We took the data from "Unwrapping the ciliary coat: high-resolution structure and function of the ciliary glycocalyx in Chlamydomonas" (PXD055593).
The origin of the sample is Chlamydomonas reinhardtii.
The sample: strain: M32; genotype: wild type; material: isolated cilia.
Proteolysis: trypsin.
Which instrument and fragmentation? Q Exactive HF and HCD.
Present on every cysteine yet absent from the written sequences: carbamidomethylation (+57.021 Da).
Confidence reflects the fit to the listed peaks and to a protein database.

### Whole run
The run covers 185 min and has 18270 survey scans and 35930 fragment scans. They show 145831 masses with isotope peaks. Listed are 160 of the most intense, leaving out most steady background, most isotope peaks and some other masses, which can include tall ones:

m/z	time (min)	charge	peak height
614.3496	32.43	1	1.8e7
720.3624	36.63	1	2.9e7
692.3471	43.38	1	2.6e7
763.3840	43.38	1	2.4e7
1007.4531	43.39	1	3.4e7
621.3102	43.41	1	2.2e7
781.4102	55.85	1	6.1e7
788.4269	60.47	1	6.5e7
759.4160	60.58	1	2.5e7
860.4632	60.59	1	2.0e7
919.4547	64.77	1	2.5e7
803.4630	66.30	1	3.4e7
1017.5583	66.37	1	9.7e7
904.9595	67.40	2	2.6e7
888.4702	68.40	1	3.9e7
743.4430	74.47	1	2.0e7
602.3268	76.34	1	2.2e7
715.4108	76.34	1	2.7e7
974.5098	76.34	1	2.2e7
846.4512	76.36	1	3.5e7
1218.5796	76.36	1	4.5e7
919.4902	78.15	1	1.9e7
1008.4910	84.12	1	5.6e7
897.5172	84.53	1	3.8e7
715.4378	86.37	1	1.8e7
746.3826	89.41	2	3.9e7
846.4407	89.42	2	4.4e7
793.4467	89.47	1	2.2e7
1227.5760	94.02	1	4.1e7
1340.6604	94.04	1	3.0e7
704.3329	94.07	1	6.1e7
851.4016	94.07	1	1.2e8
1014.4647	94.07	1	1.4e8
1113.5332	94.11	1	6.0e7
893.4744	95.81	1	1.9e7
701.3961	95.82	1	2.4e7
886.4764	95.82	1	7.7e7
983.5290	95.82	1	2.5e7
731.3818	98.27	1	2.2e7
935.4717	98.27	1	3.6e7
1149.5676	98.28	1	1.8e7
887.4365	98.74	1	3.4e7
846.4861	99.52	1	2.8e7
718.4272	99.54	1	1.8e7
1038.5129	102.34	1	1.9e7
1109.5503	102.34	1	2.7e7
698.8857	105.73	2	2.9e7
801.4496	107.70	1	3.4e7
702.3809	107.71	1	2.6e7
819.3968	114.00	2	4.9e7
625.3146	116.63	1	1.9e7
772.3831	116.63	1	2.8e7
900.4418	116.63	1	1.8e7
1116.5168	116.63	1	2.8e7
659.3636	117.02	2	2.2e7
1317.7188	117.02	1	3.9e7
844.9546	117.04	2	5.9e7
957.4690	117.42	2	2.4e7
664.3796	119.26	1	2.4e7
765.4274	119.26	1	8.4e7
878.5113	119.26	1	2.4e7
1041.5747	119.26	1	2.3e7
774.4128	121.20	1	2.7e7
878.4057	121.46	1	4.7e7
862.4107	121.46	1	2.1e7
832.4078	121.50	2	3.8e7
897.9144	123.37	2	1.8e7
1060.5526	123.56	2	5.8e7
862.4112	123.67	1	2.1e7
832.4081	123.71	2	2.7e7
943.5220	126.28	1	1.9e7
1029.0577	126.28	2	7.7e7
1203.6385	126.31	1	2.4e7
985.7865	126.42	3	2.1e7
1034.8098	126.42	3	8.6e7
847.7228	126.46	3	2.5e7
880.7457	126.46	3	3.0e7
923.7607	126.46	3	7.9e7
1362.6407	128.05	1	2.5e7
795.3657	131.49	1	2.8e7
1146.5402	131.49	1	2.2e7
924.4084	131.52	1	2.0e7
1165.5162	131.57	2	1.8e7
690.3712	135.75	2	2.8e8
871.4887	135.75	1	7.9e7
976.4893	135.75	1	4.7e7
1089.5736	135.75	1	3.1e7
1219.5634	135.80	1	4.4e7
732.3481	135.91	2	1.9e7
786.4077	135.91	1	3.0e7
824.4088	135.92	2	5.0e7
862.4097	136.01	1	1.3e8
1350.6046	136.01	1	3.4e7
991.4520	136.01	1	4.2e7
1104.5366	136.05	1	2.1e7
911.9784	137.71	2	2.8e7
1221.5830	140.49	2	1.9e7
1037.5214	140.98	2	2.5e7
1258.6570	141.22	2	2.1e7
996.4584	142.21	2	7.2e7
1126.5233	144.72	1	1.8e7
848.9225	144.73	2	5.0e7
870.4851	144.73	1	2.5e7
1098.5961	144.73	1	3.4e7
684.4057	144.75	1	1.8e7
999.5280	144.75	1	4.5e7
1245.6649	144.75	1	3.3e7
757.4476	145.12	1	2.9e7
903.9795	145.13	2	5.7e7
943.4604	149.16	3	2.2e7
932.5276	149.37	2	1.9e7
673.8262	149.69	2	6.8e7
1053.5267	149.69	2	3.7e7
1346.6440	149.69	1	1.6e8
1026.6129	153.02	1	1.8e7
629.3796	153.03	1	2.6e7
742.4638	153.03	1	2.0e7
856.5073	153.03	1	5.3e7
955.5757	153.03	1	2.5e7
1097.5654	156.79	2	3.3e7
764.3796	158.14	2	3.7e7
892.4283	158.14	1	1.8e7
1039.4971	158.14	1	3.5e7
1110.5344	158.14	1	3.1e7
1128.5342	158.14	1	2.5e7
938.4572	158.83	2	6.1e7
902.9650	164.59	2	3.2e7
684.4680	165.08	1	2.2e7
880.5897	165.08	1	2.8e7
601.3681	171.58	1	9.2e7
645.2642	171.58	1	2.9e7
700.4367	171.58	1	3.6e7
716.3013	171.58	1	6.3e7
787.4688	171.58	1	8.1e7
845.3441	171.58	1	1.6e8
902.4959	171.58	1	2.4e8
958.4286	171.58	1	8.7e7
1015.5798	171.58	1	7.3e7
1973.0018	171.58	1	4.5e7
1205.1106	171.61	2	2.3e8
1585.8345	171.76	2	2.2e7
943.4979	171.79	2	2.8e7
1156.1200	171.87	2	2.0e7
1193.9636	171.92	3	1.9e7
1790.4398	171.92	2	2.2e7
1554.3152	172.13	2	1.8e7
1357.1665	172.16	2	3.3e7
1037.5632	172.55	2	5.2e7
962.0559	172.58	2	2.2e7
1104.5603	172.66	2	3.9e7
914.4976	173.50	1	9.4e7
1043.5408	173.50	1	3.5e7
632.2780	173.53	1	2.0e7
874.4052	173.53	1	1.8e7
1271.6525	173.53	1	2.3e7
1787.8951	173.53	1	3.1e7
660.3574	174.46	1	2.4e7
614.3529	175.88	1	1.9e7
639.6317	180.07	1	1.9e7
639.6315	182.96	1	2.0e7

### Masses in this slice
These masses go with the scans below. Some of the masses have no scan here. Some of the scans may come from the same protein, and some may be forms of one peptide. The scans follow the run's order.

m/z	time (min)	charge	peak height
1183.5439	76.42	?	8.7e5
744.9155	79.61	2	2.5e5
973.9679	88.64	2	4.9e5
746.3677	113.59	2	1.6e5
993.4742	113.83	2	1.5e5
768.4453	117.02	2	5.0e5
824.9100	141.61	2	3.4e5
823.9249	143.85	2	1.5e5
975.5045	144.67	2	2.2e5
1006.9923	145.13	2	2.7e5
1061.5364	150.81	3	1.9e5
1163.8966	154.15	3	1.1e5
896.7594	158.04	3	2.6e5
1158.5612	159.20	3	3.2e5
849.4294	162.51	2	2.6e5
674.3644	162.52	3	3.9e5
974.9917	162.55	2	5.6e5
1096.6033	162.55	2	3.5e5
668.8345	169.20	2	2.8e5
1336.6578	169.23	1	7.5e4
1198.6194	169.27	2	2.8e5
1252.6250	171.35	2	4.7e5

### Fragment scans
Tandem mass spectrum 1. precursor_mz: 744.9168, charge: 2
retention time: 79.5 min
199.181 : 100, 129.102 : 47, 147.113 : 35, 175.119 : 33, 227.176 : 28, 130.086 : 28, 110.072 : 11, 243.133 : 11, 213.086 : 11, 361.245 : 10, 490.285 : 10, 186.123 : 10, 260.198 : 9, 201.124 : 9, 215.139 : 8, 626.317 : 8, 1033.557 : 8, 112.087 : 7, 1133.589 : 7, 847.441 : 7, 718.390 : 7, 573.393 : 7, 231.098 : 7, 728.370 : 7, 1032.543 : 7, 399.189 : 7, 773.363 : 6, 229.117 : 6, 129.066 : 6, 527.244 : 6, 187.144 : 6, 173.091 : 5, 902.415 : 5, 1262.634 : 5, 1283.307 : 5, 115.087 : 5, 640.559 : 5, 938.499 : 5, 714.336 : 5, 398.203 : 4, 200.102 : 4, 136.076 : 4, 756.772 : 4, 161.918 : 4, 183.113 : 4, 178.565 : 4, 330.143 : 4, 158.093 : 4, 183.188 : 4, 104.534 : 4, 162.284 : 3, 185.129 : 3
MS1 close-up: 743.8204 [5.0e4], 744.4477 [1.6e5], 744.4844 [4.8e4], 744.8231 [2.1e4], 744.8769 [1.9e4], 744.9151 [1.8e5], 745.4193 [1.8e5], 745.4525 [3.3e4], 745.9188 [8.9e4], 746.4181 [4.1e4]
Plausible peptides:
#1 LIETGKEVEETLK: very high, 99%
Source protein: Dynein axonemal heavy chain 7 (CHLRE_05g244250v5, A0A2K3DSC5)
Matched peaks: 147.113 y1, 260.198 y2, 361.245 y3, 490.285 y4, 718.390 y6, 847.441 y7, 1032.543 y9, 1133.589 y10, 1262.634 y11, 227.176 b2, 129.102 y1-H2O, 130.086 y1-NH3, 199.181 a2, 186.123 int(GK), 187.144 int(TL-CO), 201.124 int(EV-CO), 213.086 int(ET-H2O), 215.139 int(TL), 229.117 int(EV), 231.098 int(ET), 243.133 int(IE)

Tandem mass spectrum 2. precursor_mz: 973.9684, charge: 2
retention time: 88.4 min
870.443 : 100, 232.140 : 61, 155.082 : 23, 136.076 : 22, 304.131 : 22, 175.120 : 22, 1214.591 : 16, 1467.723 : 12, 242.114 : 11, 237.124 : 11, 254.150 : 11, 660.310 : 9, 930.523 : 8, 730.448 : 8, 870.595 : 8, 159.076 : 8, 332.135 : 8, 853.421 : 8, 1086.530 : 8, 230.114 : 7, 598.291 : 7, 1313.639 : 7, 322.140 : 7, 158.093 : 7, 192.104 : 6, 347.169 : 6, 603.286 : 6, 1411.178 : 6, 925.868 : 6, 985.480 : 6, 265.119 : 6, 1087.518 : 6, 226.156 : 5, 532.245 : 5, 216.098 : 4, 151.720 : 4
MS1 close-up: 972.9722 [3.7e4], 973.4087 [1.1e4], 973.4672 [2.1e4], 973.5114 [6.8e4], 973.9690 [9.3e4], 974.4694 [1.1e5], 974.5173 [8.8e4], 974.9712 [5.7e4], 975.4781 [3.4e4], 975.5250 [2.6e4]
Plausible peptides:
#1 YTGASPGVGATDPLGAANDGR: very high, 99%
Source protein: non-specific serine/threonine protein kinase (CHLRE_16g661100v5, A0A2K3CTL5)
Matched peaks: 175.120 y1, 232.140 y2, 347.169 y3, 532.245 y5, 603.286 y6, 660.310 y7, 870.443 y9, 985.480 y10, 1086.530 y11, 1214.591 y13, 1313.639 y14, 1467.723 y16, 265.119 b2, 322.140 b3, 158.093 y1-NH3, 853.421 y9-NH3, 304.131 b3-H2O, 237.124 a2, 155.082 int(PG), 159.076 int(TG), 216.098 int(GAS), 230.114 int(TGA), 242.114 int(SPG), 254.150 int(PGV), 136.076 Y immonium

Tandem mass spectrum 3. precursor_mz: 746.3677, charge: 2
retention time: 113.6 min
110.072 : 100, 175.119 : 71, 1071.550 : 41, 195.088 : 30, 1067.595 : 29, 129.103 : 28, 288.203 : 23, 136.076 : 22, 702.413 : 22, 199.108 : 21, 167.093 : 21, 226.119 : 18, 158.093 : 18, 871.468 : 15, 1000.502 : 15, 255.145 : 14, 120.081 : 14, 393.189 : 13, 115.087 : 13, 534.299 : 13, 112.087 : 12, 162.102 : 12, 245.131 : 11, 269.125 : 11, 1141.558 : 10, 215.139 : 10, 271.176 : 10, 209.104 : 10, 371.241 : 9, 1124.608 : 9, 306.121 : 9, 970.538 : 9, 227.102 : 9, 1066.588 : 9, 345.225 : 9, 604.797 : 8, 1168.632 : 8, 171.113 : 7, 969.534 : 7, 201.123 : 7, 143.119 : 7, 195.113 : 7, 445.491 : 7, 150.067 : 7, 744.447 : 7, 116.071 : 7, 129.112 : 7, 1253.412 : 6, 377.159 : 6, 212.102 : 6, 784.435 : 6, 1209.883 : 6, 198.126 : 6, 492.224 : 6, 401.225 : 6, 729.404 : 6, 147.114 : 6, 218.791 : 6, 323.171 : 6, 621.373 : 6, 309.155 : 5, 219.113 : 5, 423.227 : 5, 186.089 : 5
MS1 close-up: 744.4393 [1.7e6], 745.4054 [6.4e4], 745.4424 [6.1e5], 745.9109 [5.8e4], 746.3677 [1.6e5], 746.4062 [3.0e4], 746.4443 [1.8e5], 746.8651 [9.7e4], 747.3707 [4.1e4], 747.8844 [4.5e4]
Plausible peptides:
#1 PEGHAESYLGYIR: very high, 99%
Source protein: Dynein axonemal heavy chain 7 (CHLRE_05g244250v5, A0A2K3DSC5)
Matched peaks: 175.119 y1, 288.203 y2, 621.373 y5, 784.435 y6, 871.468 y7, 1000.502 y8, 1071.550 y9, 227.102 b2, 492.224 b5, 158.093 y1-NH3, 271.176 y2-NH3, 199.108 a2, 143.119 int(LG-CO), 167.093 int(GH-CO), 171.113 int(LG), 195.088 int(GH), 209.104 int(HA), 110.072 H immonium, 112.087 R-NH3 immonium, 129.112 R immonium, 136.076 Y immonium

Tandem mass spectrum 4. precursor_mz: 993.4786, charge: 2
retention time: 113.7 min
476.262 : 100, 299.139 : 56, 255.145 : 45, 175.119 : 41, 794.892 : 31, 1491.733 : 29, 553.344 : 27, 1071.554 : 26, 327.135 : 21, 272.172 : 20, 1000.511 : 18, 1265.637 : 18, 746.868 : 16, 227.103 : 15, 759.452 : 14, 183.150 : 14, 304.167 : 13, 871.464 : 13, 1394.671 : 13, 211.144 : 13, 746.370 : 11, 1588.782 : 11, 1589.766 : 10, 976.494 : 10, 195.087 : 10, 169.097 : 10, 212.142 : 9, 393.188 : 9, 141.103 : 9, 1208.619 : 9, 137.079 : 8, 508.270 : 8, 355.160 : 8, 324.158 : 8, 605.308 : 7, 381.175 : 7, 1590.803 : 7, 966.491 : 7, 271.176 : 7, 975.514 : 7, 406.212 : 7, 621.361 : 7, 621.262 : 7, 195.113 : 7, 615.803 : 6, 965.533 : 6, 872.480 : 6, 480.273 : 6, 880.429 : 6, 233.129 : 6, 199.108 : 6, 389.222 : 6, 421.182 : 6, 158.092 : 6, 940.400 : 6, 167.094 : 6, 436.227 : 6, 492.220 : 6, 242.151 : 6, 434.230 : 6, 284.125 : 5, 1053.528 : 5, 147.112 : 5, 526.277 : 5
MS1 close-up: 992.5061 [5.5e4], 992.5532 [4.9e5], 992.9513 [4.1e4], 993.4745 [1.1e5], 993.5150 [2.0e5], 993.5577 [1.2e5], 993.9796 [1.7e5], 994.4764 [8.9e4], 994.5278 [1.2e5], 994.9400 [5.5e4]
Compared with scan 3, this peptide measures about 494.22 Da heavier. The peaks in common include that scan's y1, y5, y7, y8 and y9.
Plausible peptides:
#1 YYAPPEGHAESYLGYIR: very high, 99%
Source protein: Dynein axonemal heavy chain 7 (CHLRE_05g244250v5, A0A2K3DSC5)
Matched peaks: 175.119 y1, 621.361 y5, 871.464 y7, 1000.511 y8, 1071.554 y9, 1208.619 y10, 1265.637 y11, 1394.671 y12, 1491.733 y13, 746.370 y13++, 1588.782 y14, 794.892 y14++, 327.135 b2, 158.092 y1-NH3, 271.176 y2-NH3, 1053.528 y9-H2O, 299.139 a2, 284.125 int(PEG), 324.158 int(PPE), 381.175 int(PPEG), 421.182 int(PEGH), 492.220 int(PEGHA), 621.262 int(PEGHAE), 746.868 y13++ M+1

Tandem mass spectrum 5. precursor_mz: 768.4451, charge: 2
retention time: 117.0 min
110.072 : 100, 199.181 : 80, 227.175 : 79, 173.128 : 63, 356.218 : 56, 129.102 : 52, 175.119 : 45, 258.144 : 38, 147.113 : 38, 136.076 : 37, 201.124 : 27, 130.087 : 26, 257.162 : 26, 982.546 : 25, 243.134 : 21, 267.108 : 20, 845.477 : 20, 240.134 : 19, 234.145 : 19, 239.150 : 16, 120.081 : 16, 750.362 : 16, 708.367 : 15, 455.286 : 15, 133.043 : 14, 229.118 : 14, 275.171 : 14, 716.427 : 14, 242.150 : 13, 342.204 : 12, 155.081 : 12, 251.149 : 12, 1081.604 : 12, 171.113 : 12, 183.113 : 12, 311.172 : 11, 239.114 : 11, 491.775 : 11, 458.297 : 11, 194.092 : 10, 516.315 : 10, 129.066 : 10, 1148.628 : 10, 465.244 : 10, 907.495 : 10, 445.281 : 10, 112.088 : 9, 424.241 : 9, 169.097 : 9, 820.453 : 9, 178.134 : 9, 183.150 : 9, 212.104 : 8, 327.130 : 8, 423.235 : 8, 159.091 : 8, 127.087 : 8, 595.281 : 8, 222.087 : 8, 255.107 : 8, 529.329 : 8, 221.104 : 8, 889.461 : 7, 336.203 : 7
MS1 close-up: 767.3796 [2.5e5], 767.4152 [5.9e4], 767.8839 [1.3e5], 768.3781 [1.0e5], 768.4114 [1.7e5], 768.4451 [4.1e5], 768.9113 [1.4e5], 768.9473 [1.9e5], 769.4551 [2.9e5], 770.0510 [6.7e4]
Plausible peptides:
#1 LLEVVHESLAGLQK: very high, 99%
Source protein: Dynein axonemal heavy chain 7 (CHLRE_05g244250v5, A0A2K3DSC5)
Matched peaks: 147.113 y1, 275.171 y2, 445.281 y4, 516.315 y5, 716.427 y7, 845.477 y8, 423.235 y8++, 982.546 y9, 491.775 y9++, 1081.604 y10, 227.175 b2, 356.218 b3, 455.286 b4, 820.453 b7, 907.495 b8, 1148.628 b11, 129.102 y1-H2O, 130.087 y1-NH3, 257.162 y2-H2O, 258.144 y2-NH3, 889.461 b8-H2O, 199.181 a2, 129.066 int(AG), 171.113 int(GL), 173.128 int(SL-CO), 183.113 int(SL-H2O), 201.124 int(SL), 229.118 int(EV), 239.114 int(HE-CO), 242.150 int(LQ), 243.134 int(LE), 267.108 int(HE), 336.203 int(VVH), 342.204 int(LEV), 465.244 int(EVVH), 110.072 H immonium

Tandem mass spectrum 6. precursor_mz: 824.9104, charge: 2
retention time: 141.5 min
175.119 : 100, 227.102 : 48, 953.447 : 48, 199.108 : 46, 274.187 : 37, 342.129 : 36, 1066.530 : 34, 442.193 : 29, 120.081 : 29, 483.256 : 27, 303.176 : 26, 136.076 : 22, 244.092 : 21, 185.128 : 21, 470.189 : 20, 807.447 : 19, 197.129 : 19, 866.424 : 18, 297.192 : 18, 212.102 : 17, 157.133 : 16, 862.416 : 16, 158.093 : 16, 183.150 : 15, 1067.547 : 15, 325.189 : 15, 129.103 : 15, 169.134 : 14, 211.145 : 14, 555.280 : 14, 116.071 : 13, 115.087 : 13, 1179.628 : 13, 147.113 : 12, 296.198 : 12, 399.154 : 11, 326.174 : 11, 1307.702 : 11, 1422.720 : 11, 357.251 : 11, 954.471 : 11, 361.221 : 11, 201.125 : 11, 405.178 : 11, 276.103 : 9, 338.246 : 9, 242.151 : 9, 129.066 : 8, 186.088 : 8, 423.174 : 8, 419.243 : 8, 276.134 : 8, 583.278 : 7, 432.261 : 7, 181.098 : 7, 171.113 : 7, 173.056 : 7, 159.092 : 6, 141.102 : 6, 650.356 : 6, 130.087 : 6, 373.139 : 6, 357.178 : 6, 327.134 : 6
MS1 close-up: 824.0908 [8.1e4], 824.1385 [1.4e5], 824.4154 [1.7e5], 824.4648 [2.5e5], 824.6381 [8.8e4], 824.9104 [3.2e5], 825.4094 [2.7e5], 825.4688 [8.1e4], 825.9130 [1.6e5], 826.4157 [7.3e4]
Plausible peptides:
#1 PEDGALISGMFVEGAR: very high, 99%
Source protein: Dynein axonemal heavy chain 7 (CHLRE_05g244250v5, A0A2K3DSC5)
Matched peaks: 175.119 y1, 303.176 y3, 866.424 y8, 953.447 y9, 1066.530 y10, 1179.628 y11, 1307.702 y13, 1422.720 y14, 227.102 b2, 342.129 b3, 399.154 b4, 470.189 b5, 583.278 b6, 158.093 y1-NH3, 199.108 a2, 442.193 a5, 555.280 a6, 129.066 int(GA), 157.133 int(AL-CO), 173.056 int(DG), 185.128 int(AL), 201.125 int(IS), 242.151 int(GAL), 244.092 int(DGA), 276.103 int(SGM), 357.178 int(DGAL), 373.139 int(EDGA), 120.081 F immonium

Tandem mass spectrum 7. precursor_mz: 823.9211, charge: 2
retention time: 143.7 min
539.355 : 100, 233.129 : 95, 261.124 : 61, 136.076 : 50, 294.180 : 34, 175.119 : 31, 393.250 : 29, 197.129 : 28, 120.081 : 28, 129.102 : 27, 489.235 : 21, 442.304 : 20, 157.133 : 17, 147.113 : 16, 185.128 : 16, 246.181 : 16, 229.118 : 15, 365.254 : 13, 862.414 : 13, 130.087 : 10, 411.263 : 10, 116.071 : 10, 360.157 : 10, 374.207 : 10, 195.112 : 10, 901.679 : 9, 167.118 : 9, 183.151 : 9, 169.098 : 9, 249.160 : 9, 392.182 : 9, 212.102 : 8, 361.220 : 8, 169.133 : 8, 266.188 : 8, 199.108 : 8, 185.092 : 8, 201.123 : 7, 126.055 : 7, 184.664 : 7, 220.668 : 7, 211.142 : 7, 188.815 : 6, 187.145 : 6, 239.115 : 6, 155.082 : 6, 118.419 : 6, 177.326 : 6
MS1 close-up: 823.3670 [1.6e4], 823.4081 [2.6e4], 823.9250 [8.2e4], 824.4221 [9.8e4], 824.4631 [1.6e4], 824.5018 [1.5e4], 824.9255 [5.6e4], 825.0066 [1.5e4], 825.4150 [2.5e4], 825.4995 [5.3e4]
Plausible peptides:
#1 PYLDVEEFDPPVVK: very high, 99%
Source protein: Dynein axonemal heavy chain 7 (CHLRE_05g244250v5, A0A2K3DSC5)
Matched peaks: 147.113 y1, 246.181 y2, 442.304 y4, 539.355 y5, 261.124 b2, 374.207 b3, 489.235 b4, 129.102 y1-H2O, 130.087 y1-NH3, 233.129 a2, 167.118 int(PP-CO), 169.133 int(PV-CO), 195.112 int(PP), 197.129 int(PV), 201.123 int(LD-CO), 229.118 int(LD), 294.180 int(PPV), 360.157 int(FDP), 392.182 int(YLD), 393.250 int(PPVV), 120.081 F immonium, 136.076 Y immonium

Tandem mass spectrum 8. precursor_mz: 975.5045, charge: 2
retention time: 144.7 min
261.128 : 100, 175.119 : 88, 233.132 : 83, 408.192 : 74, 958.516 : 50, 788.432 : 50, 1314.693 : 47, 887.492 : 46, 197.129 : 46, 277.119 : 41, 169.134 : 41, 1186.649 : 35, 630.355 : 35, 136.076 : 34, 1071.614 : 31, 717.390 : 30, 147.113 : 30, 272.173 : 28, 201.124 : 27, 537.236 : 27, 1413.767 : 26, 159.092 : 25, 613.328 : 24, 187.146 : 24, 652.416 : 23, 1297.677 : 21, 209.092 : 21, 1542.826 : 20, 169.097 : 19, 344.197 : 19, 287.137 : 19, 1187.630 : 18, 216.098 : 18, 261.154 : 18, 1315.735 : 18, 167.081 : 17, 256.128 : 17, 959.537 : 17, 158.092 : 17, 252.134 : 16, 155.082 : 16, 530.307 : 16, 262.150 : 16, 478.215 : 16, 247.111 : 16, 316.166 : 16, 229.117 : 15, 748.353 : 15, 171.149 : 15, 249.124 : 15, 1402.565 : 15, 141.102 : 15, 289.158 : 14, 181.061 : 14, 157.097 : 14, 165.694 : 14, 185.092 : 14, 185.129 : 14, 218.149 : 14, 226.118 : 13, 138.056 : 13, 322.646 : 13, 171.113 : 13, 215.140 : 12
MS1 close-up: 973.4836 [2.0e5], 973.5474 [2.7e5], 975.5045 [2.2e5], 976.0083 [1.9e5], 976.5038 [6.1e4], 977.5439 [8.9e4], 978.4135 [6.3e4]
Plausible peptides:
#1 M[Oxidation]LFEVQDLAVASPATVSR: low, 50%
#2 M[Oxidation]IFEVQDLAVASPATVSR: low, 50%
Source protein: Dynein axonemal heavy chain 7 (CHLRE_05g244250v5, A0A2K3DSC5)
Matched peaks under the best match: 175.119 y1, 262.150 y2, 630.355 y6, 717.390 y7, 788.432 y8, 887.492 y9, 958.516 y10, 1071.614 y11, 1186.649 y12, 1314.693 y13, 1413.767 y14, 1542.826 y15, 261.128 b2, 408.192 b3, 537.236 b4, 158.092 y1-NH3, 344.197 y3-NH3, 613.328 y6-NH3, 1297.677 y13-NH3, 197.129 b2-CH4SO, 233.132 a2, 141.102 int(PA-CO), 157.097 int(SP-CO), 167.081 int(SP-H2O), 169.097 int(PA), 171.113 int(AV), 185.092 int(SP), 185.129 int(LA), 201.124 int(TV), 229.117 int(EV), 249.124 int(FE-CO), 256.128 int(ASP), 277.119 int(FE)

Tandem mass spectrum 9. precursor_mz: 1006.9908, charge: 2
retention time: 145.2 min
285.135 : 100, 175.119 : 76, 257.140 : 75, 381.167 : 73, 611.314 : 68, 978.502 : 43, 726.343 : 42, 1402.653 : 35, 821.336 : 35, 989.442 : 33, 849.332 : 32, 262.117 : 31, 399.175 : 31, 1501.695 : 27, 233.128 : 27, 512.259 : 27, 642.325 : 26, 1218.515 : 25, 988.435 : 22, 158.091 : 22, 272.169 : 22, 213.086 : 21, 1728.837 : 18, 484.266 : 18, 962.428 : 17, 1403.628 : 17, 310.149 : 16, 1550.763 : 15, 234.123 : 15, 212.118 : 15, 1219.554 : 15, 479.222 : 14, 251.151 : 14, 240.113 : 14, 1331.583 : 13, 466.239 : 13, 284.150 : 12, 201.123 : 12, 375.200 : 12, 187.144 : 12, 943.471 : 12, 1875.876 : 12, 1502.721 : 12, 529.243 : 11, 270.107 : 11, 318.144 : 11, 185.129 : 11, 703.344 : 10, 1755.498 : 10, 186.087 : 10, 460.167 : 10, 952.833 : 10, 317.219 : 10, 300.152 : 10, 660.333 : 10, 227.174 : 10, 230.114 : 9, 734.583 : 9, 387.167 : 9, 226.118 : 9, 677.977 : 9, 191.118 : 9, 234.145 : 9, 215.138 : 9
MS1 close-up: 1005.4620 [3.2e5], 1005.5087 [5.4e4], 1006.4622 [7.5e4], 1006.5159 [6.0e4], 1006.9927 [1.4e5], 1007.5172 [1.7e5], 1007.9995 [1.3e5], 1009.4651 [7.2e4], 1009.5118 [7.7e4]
Plausible peptides:
#1 HFNLVAITEFDDATYTR: very high, 99%
Source protein: Dynein axonemal heavy chain 7 (CHLRE_05g244250v5, A0A2K3DSC5)
Matched peaks: 175.119 y1, 611.314 y5, 726.343 y6, 988.435 y8, 1218.515 y10, 1501.695 y13, 1728.837 y15, 1875.876 y16, 285.135 b2, 399.175 b3, 512.259 b4, 1402.653 b12, 158.091 y1-NH3, 381.167 b3-H2O, 257.140 a2, 484.266 a4, 185.129 int(AI), 187.144 int(IT-CO), 215.138 int(IT), 234.123 int(FN-CO), 262.117 int(FN), 375.200 int(FNL)

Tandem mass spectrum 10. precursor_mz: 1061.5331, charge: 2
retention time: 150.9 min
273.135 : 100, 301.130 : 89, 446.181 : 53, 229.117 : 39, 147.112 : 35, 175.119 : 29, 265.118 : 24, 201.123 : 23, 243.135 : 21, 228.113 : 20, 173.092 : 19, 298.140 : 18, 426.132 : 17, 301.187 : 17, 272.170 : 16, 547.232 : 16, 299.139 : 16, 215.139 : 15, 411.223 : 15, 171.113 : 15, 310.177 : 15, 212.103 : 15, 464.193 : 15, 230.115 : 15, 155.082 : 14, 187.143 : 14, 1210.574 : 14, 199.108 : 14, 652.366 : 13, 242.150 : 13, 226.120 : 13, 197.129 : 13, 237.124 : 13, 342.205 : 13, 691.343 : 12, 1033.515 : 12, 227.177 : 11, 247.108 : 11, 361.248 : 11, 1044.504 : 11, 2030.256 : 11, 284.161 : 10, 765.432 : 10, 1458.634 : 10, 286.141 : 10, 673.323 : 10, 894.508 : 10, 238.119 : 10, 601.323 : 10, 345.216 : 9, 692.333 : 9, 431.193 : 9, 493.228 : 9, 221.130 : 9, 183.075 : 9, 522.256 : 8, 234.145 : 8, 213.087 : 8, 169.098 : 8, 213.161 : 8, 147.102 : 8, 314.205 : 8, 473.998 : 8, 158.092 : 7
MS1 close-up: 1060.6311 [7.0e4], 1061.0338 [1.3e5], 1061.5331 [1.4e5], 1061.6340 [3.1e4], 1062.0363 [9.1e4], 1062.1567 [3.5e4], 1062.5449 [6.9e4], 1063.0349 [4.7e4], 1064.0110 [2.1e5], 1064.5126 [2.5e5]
Plausible peptides:
#1 HYYTTPTSYLELIQTYK as its M+1 isotope: high, 90%
Source protein: Dynein axonemal heavy chain 7 (CHLRE_05g244250v5, A0A2K3DSC5)
Matched peaks: 147.112 y1, 310.177 y2, 411.223 y3, 652.366 y5, 301.130 b2, 464.193 b3, 522.256 y4-NH3, 446.181 b3-H2O, 547.232 b4-H2O, 273.135 a2, 286.141 int(PTS), 493.228 int(SYLE)

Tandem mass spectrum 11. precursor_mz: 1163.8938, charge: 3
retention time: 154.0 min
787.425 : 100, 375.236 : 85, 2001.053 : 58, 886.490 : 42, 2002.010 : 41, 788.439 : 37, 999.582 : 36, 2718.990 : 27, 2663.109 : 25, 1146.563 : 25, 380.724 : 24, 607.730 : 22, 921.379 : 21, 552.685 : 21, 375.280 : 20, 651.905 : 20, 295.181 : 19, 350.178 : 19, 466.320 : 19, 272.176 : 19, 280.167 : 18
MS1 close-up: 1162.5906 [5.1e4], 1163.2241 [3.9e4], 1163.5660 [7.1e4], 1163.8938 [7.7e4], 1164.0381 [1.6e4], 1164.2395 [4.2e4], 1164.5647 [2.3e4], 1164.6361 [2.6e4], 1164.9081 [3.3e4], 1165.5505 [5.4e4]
Plausible peptides:
#1 HWM[Oxidation]DSGSGESAAAAIPESANFNEIIVPTVDTVR as its M+2 isotope: very low, 25%
#2 HWM[Oxidation]DSGSGESAAAAIPESANFN[Deamidated]EIIVPTVDTVR as its M+1 isotope: very low, 15%
#3 HWM[Oxidation]DSGSGESAAAAIPESAN[Deamidated]FNEIIVPTVDTVR as its M+1 isotope: very low, 15%
Source protein: Dynein axonemal heavy chain 7 (CHLRE_05g244250v5, A0A2K3DSC5), if the peptide is right
Matched peaks under the best match: 375.236 y3, 787.425 y7, 886.490 y8, 999.582 y9, 2001.053 y18, 607.730 b12-H2O++

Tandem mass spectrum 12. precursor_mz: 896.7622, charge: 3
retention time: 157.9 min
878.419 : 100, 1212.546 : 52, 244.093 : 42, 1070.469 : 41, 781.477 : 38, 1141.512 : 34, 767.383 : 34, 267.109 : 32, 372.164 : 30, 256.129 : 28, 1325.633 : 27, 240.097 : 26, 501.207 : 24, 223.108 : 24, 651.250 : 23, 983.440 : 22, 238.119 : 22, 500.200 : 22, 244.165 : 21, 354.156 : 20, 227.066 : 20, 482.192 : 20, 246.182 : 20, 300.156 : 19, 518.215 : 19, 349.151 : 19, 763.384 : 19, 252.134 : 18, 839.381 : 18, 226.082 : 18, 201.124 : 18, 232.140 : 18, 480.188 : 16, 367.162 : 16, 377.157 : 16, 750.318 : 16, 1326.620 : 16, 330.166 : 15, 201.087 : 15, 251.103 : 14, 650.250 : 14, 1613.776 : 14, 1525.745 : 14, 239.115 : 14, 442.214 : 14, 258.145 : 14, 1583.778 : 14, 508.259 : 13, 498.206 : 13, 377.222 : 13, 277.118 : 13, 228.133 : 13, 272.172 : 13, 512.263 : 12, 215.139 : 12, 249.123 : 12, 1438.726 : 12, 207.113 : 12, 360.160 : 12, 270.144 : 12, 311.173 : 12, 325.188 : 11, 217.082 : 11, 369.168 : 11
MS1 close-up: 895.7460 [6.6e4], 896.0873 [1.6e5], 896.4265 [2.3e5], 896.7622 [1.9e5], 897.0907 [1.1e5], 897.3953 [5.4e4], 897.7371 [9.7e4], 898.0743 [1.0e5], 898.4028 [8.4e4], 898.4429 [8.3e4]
Plausible peptides:
#1 DQQETDLMLSSLLAASSGGGGGGGAGHGR as its M+2 isotope: high, 90%
Source protein: Dynein axonemal heavy chain 7 (CHLRE_05g244250v5, A0A2K3DSC5)
Matched peaks: 232.140 y2, 839.381 y11, 983.440 y13, 1070.469 y14, 1141.512 y15, 1212.546 y16, 1325.633 y17, 1438.726 y18, 1525.745 y19, 763.384 y19++, 244.093 b2, 226.082 b2-H2O, 227.066 b2-NH3, 330.166 int(TDL), 360.160 int(DLM)

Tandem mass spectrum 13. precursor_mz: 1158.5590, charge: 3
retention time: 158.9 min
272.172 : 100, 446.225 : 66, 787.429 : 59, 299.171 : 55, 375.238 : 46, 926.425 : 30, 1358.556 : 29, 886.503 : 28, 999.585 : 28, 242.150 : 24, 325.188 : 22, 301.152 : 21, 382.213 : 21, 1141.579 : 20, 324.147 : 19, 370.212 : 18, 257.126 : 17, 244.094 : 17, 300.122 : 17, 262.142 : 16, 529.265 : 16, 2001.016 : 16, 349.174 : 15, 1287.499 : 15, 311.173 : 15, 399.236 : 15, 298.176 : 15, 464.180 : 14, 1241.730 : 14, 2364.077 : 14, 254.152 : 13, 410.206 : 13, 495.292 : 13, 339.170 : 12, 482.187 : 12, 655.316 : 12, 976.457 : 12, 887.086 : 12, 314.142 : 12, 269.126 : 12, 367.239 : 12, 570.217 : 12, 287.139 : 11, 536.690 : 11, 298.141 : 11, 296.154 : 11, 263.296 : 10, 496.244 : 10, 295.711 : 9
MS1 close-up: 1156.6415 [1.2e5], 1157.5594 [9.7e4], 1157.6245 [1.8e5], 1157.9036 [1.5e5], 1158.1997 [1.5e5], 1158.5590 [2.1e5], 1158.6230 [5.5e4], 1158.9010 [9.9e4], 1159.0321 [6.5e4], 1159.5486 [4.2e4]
Plausible peptides:
#1 HWMDSGSGESAAAAIPESANFNEIIVPTVDTVR as its M+2 isotope: moderate, 65%
#2 HWMDSGSGESAAAAIPESANFN[Deamidated]EIIVPTVDTVR as its M+1 isotope: very low, 15%
#3 HWMDSGSGESAAAAIPESAN[Deamidated]FNEIIVPTVDTVR as its M+1 isotope: very low, 10%
Source protein: Dynein axonemal heavy chain 7 (CHLRE_05g244250v5, A0A2K3DSC5)
Matched peaks under the best match: 375.238 y3, 787.429 y7, 886.503 y8, 999.585 y9, 1241.730 y11, 2001.016 y18, 324.147 b2, 570.217 b4, 1287.499 b13, 1358.556 b14, 296.154 a2, 298.176 int(VPT), 301.152 int(SAAA)

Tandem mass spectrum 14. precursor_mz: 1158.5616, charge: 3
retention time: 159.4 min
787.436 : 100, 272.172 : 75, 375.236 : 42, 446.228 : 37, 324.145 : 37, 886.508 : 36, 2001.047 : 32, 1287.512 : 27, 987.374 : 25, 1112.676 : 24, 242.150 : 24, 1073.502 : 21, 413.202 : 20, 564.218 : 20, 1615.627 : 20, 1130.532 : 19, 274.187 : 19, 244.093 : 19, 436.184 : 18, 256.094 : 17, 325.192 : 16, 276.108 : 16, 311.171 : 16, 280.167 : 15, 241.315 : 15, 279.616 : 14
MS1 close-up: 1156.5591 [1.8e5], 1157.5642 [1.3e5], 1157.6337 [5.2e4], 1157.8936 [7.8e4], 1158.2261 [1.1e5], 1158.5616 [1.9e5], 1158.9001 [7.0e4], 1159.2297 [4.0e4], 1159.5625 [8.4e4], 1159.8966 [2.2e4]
Plausible peptides:
#1 HWMDSGSGESAAAAIPESANFNEIIVPTVDTVR as its M+2 isotope: high, 85%
Source protein: Dynein axonemal heavy chain 7 (CHLRE_05g244250v5, A0A2K3DSC5)
Matched peaks: 274.187 y2, 375.236 y3, 787.436 y7, 886.508 y8, 1112.676 y10, 2001.047 y18, 324.145 b2, 987.374 b9, 1287.512 b13, 564.218 b11-H2O++, 244.093 int(NE)

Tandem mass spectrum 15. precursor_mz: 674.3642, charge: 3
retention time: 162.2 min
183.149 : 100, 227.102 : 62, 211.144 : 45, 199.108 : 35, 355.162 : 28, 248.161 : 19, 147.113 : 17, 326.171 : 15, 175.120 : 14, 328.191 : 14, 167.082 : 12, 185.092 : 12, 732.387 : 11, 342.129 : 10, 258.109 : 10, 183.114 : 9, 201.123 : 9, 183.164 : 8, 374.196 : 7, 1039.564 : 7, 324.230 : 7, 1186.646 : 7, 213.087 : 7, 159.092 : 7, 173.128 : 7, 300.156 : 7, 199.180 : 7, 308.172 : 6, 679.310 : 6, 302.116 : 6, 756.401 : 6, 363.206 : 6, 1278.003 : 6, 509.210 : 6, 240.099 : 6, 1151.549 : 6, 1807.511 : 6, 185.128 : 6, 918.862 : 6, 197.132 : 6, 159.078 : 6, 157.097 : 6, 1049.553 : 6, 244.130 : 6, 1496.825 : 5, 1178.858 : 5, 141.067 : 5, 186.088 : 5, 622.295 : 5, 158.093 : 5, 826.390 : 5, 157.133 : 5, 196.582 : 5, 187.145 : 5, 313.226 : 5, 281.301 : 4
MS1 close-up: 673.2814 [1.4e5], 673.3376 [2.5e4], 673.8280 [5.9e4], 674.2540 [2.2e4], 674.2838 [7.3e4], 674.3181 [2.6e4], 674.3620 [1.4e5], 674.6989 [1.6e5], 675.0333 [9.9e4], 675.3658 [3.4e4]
Plausible peptides:
#1 PILADPEVFGLHANADITK: high, 85%
Source protein: Dynein axonemal heavy chain 7 (CHLRE_05g244250v5, A0A2K3DSC5)
Matched peaks: 147.113 y1, 248.161 y2, 732.387 y7, 756.401 y14++, 211.144 b2, 324.230 b3, 1039.564 b10, 183.149 a2, 300.156 int(LAD), 308.172 int(GLH), 326.171 int(PEV), 342.129 int(DPE)

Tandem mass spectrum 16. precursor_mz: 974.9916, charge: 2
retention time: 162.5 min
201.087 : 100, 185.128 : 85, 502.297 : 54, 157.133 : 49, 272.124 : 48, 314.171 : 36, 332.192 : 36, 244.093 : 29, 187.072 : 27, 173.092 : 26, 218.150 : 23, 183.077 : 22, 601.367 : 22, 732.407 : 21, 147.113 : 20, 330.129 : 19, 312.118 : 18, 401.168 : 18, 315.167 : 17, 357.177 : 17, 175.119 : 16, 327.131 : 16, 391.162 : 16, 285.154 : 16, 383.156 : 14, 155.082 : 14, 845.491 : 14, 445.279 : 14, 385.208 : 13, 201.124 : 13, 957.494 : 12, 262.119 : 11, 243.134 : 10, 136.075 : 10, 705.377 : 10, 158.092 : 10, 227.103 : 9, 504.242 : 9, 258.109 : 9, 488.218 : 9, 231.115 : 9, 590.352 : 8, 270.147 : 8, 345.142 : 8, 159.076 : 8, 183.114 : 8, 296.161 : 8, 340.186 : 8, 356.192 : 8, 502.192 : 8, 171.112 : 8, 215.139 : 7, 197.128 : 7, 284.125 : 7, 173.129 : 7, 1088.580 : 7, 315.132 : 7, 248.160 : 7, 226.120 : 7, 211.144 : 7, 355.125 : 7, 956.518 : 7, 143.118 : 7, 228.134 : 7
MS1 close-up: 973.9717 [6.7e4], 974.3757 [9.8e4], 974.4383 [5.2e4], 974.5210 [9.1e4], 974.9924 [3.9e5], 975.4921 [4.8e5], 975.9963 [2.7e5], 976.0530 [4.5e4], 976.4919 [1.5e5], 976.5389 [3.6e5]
Plausible peptides:
#1 LAEAEAEFNELMVGLNAK: very high, 99%
Source protein: Dynein axonemal heavy chain 7 (CHLRE_05g244250v5, A0A2K3DSC5)
Matched peaks: 147.113 y1, 218.150 y2, 332.192 y3, 445.279 y4, 502.297 y5, 601.367 y6, 732.407 y7, 845.491 y8, 1088.580 y10, 185.128 b2, 314.171 b3, 385.208 b4, 201.124 y2-NH3, 315.167 y3-NH3, 956.518 y9-H2O, 296.161 b3-H2O, 157.133 a2, 143.118 int(GL-CO), 171.112 int(GL), 173.092 int(AE-CO), 183.077 int(AE-H2O), 201.087 int(AE), 215.139 int(EL-CO), 228.134 int(LN), 231.115 int(MV), 243.134 int(EL), 244.093 int(NE), 262.119 int(FN), 272.124 int(AEA), 285.154 int(GLN), 312.118 int(EAE-H2O), 330.129 int(EAE), 356.192 int(GLNA), 357.177 int(NEL), 391.162 int(EFN), 401.168 int(AEAE), 488.218 int(NELM), 504.242 int(FNEL)

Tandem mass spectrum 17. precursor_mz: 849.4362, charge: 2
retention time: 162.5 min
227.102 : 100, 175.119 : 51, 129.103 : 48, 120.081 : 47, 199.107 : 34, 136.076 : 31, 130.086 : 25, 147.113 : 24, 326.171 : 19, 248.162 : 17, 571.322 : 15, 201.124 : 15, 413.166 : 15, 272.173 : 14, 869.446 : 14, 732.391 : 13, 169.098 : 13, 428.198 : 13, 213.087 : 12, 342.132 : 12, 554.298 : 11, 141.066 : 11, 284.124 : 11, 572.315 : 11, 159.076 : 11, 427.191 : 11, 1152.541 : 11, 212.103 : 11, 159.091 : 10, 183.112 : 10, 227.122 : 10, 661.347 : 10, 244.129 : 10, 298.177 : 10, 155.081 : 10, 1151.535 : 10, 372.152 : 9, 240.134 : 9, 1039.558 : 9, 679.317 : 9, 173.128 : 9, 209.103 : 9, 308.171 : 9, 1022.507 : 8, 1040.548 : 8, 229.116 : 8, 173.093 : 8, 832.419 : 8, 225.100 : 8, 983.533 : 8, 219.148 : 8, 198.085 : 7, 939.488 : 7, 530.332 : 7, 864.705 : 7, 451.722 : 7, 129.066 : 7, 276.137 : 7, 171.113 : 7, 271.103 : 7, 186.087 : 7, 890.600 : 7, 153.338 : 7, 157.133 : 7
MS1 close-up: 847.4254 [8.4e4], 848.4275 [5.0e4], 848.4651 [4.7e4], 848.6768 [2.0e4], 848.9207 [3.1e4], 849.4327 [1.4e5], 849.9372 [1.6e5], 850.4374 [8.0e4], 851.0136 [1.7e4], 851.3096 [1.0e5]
Relative to scan 15, the neutral mass is about 323.21 Da lighter. The two peak together, so the shorter may have broken off the longer in the ion source. Recurring here: scan 15's y1, y2 and y7.
Plausible peptides:
#1 ADPEVFGLHANADITK: very high, 98%
Source protein: Dynein axonemal heavy chain 7 (CHLRE_05g244250v5, A0A2K3DSC5)
Matched peaks: 147.113 y1, 248.162 y2, 661.347 y6, 732.391 y7, 869.446 y8, 1039.558 y10, 284.124 b3, 413.166 b4, 1151.535 b11, 129.103 y1-H2O, 130.086 y1-NH3, 1022.507 y10-NH3, 159.076 a2, 308.171 int(GLH), 326.171 int(PEV), 372.152 int(ANAD), 120.081 F immonium, 1152.541 b11 M+1

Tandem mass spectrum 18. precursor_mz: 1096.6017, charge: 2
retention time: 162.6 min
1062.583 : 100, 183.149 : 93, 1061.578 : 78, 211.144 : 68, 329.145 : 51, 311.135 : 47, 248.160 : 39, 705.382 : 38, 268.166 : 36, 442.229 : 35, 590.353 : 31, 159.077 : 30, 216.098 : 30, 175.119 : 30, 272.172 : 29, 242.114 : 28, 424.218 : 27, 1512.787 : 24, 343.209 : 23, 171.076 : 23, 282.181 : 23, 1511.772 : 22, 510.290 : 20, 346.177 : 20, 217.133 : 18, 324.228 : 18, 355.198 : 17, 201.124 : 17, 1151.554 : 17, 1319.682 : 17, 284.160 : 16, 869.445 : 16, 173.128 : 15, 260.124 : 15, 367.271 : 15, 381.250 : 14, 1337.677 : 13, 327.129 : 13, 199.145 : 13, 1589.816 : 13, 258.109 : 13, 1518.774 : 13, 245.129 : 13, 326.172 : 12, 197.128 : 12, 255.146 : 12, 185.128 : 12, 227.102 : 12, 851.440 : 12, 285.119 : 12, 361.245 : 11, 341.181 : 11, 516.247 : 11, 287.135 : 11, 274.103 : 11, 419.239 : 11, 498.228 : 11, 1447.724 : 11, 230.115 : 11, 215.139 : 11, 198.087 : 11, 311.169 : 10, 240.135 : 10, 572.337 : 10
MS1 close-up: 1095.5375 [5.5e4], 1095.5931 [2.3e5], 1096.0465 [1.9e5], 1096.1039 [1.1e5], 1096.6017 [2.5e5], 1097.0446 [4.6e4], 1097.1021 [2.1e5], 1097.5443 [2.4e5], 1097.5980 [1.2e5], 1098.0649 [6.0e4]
Plausible peptides:
#1 GLPILADPEVFGLHANADITK as its M+1 isotope: low, 50%
#2 TGAGKSSLLGCLFRLVEVER: very low, 15%
Source protein: Dynein axonemal heavy chain 7 (CHLRE_05g244250v5, A0A2K3DSC5), if the peptide is right
Matched peaks under the best match: 248.160 y2, 361.245 y3, 869.445 y8, 1511.772 y14, 268.166 b3, 381.250 b4, 851.440 y8-H2O, 1512.787 y14 M+1

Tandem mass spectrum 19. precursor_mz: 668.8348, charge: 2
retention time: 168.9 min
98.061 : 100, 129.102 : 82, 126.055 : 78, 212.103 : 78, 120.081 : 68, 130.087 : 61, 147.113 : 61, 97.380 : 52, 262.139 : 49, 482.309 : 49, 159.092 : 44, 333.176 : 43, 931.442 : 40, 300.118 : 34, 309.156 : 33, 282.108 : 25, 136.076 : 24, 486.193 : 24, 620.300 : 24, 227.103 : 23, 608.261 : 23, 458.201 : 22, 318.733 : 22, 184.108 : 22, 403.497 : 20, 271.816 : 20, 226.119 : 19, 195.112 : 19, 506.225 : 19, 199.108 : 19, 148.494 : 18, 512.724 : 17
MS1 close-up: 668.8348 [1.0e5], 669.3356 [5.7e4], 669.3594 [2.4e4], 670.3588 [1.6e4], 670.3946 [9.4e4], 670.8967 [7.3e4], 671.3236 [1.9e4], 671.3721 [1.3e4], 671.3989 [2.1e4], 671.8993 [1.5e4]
Plausible peptides:
#1 PPPNPSDWLADK: very high, 99%
Source protein: Dynein axonemal heavy chain 7 (CHLRE_05g244250v5, A0A2K3DSC5)
Matched peaks: 147.113 y1, 262.139 y2, 333.176 y3, 931.442 y8, 620.300 y11++, 195.112 b2, 129.102 y1-H2O, 130.087 y1-NH3, 282.108 int(PSD-H2O), 300.118 int(PSD), 309.156 int(PPN), 159.092 W immonium

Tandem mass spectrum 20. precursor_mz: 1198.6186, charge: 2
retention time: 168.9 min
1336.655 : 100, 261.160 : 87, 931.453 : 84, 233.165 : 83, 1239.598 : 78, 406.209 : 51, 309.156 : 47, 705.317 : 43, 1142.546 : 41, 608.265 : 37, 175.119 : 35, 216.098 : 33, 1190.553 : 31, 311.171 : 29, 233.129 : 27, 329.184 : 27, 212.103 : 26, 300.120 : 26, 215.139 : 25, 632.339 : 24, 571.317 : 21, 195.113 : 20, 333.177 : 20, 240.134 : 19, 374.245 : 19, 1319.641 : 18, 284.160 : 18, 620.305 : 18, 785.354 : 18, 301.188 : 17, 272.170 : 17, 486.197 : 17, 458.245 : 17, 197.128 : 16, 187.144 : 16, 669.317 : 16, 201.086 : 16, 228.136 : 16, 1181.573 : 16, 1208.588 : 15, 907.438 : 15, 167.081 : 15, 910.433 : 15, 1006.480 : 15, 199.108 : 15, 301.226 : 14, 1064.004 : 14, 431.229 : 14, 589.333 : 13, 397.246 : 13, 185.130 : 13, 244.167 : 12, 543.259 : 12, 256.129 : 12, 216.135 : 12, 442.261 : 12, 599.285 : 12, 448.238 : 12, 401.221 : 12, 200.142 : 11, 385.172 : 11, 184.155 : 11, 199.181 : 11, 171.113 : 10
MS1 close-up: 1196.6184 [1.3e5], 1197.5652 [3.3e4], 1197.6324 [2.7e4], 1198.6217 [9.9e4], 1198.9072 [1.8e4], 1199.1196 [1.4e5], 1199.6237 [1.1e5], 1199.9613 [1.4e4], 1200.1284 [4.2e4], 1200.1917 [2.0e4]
Against scan 19, the neutral mass is about 1059.57 Da heavier. Recurring here: that scan's y3, y8 and y11++.
Plausible peptides:
#1 FLLTGGIGTAEPPPNPSDWLADK: high, 90%
Source protein: Dynein axonemal heavy chain 7 (CHLRE_05g244250v5, A0A2K3DSC5)
Matched peaks: 333.177 y3, 632.339 y5, 931.453 y8, 1142.546 y10, 1239.598 y11, 620.305 y11++, 1336.655 y12, 261.160 b2, 374.245 b3, 589.333 b6, 233.165 a2, 216.098 int(TGG), 228.136 int(GGI), 300.120 int(PSD), 309.156 int(PPN), 329.184 int(LTGG), 406.209 int(PPPN), 486.197 int(PSDW), 599.285 int(PSDWL), 608.265 int(PPNPSD)

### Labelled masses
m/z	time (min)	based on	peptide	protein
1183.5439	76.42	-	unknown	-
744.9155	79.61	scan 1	LIETGKEVEETLK	Dynein axonemal heavy chain 7 (A0A2K3DSC5)
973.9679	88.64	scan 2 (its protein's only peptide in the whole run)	YTGASPGVGATDPLGAANDGR	non-specific serine/threonine protein kinase (A0A2K3CTL5) (rests on one peptide)
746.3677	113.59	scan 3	PEGHAESYLGYIR	Dynein axonemal heavy chain 7 (A0A2K3DSC5)
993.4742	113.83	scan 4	YYAPPEGHAESYLGYIR	Dynein axonemal heavy chain 7 (A0A2K3DSC5)
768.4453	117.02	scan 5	LLEVVHESLAGLQK	Dynein axonemal heavy chain 7 (A0A2K3DSC5)
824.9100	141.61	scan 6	PEDGALISGMFVEGAR	Dynein axonemal heavy chain 7 (A0A2K3DSC5)
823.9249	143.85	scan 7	PYLDVEEFDPPVVK	Dynein axonemal heavy chain 7 (A0A2K3DSC5)
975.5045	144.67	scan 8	M[Oxidation]LFEVQDLAVASPATVSR (I or L uncertain)	Dynein axonemal heavy chain 7 (A0A2K3DSC5)
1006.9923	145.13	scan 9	HFNLVAITEFDDATYTR	Dynein axonemal heavy chain 7 (A0A2K3DSC5)
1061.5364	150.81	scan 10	HYYTTPTSYLELIQTYK as its M+1 isotope	Dynein axonemal heavy chain 7 (A0A2K3DSC5)
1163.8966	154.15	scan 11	HWM[Oxidation]DSGSGESAAAAIPESANFNEIIVPTVDTVR as its M+2 isotope (only a guess)	Dynein axonemal heavy chain 7 (A0A2K3DSC5), if the peptide is right
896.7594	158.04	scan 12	DQQETDLMLSSLLAASSGGGGGGGAGHGR as its M+2 isotope	Dynein axonemal heavy chain 7 (A0A2K3DSC5)
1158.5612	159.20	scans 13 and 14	HWMDSGSGESAAAAIPESANFNEIIVPTVDTVR as its M+2 isotope	Dynein axonemal heavy chain 7 (A0A2K3DSC5)
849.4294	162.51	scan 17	ADPEVFGLHANADITK	Dynein axonemal heavy chain 7 (A0A2K3DSC5)
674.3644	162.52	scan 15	PILADPEVFGLHANADITK	Dynein axonemal heavy chain 7 (A0A2K3DSC5)
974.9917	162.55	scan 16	LAEAEAEFNELMVGLNAK	Dynein axonemal heavy chain 7 (A0A2K3DSC5)
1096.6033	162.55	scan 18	GLPILADPEVFGLHANADITK as its M+1 isotope (only a guess)	Dynein axonemal heavy chain 7 (A0A2K3DSC5), if the peptide is right
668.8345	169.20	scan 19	PPPNPSDWLADK	Dynein axonemal heavy chain 7 (A0A2K3DSC5)
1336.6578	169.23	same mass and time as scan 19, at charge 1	PPPNPSDWLADK	Dynein axonemal heavy chain 7 (A0A2K3DSC5)
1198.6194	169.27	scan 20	FLLTGGIGTAEPPPNPSDWLADK	Dynein axonemal heavy chain 7 (A0A2K3DSC5)
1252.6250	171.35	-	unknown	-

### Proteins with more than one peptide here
- Scans 1, 3, 4, 5, 6, 7, 8, 9, 10, 12, 13, 14, 15, 16, 17, 19 and 20: 16 peptides of Dynein axonemal heavy chain 7 (CHLRE_05g244250v5, A0A2K3DSC5). These scans cover residues 2009-2026, 2209-2241, 2392-2408, 2833-2849, 2894-2906, 3048-3061, 3094-3111, 3582-3604, 3962-3978, 3981-4028, 4078-4091 and 4204-4219 of its 4309 residues. Scans 11 and 18 may belong here too.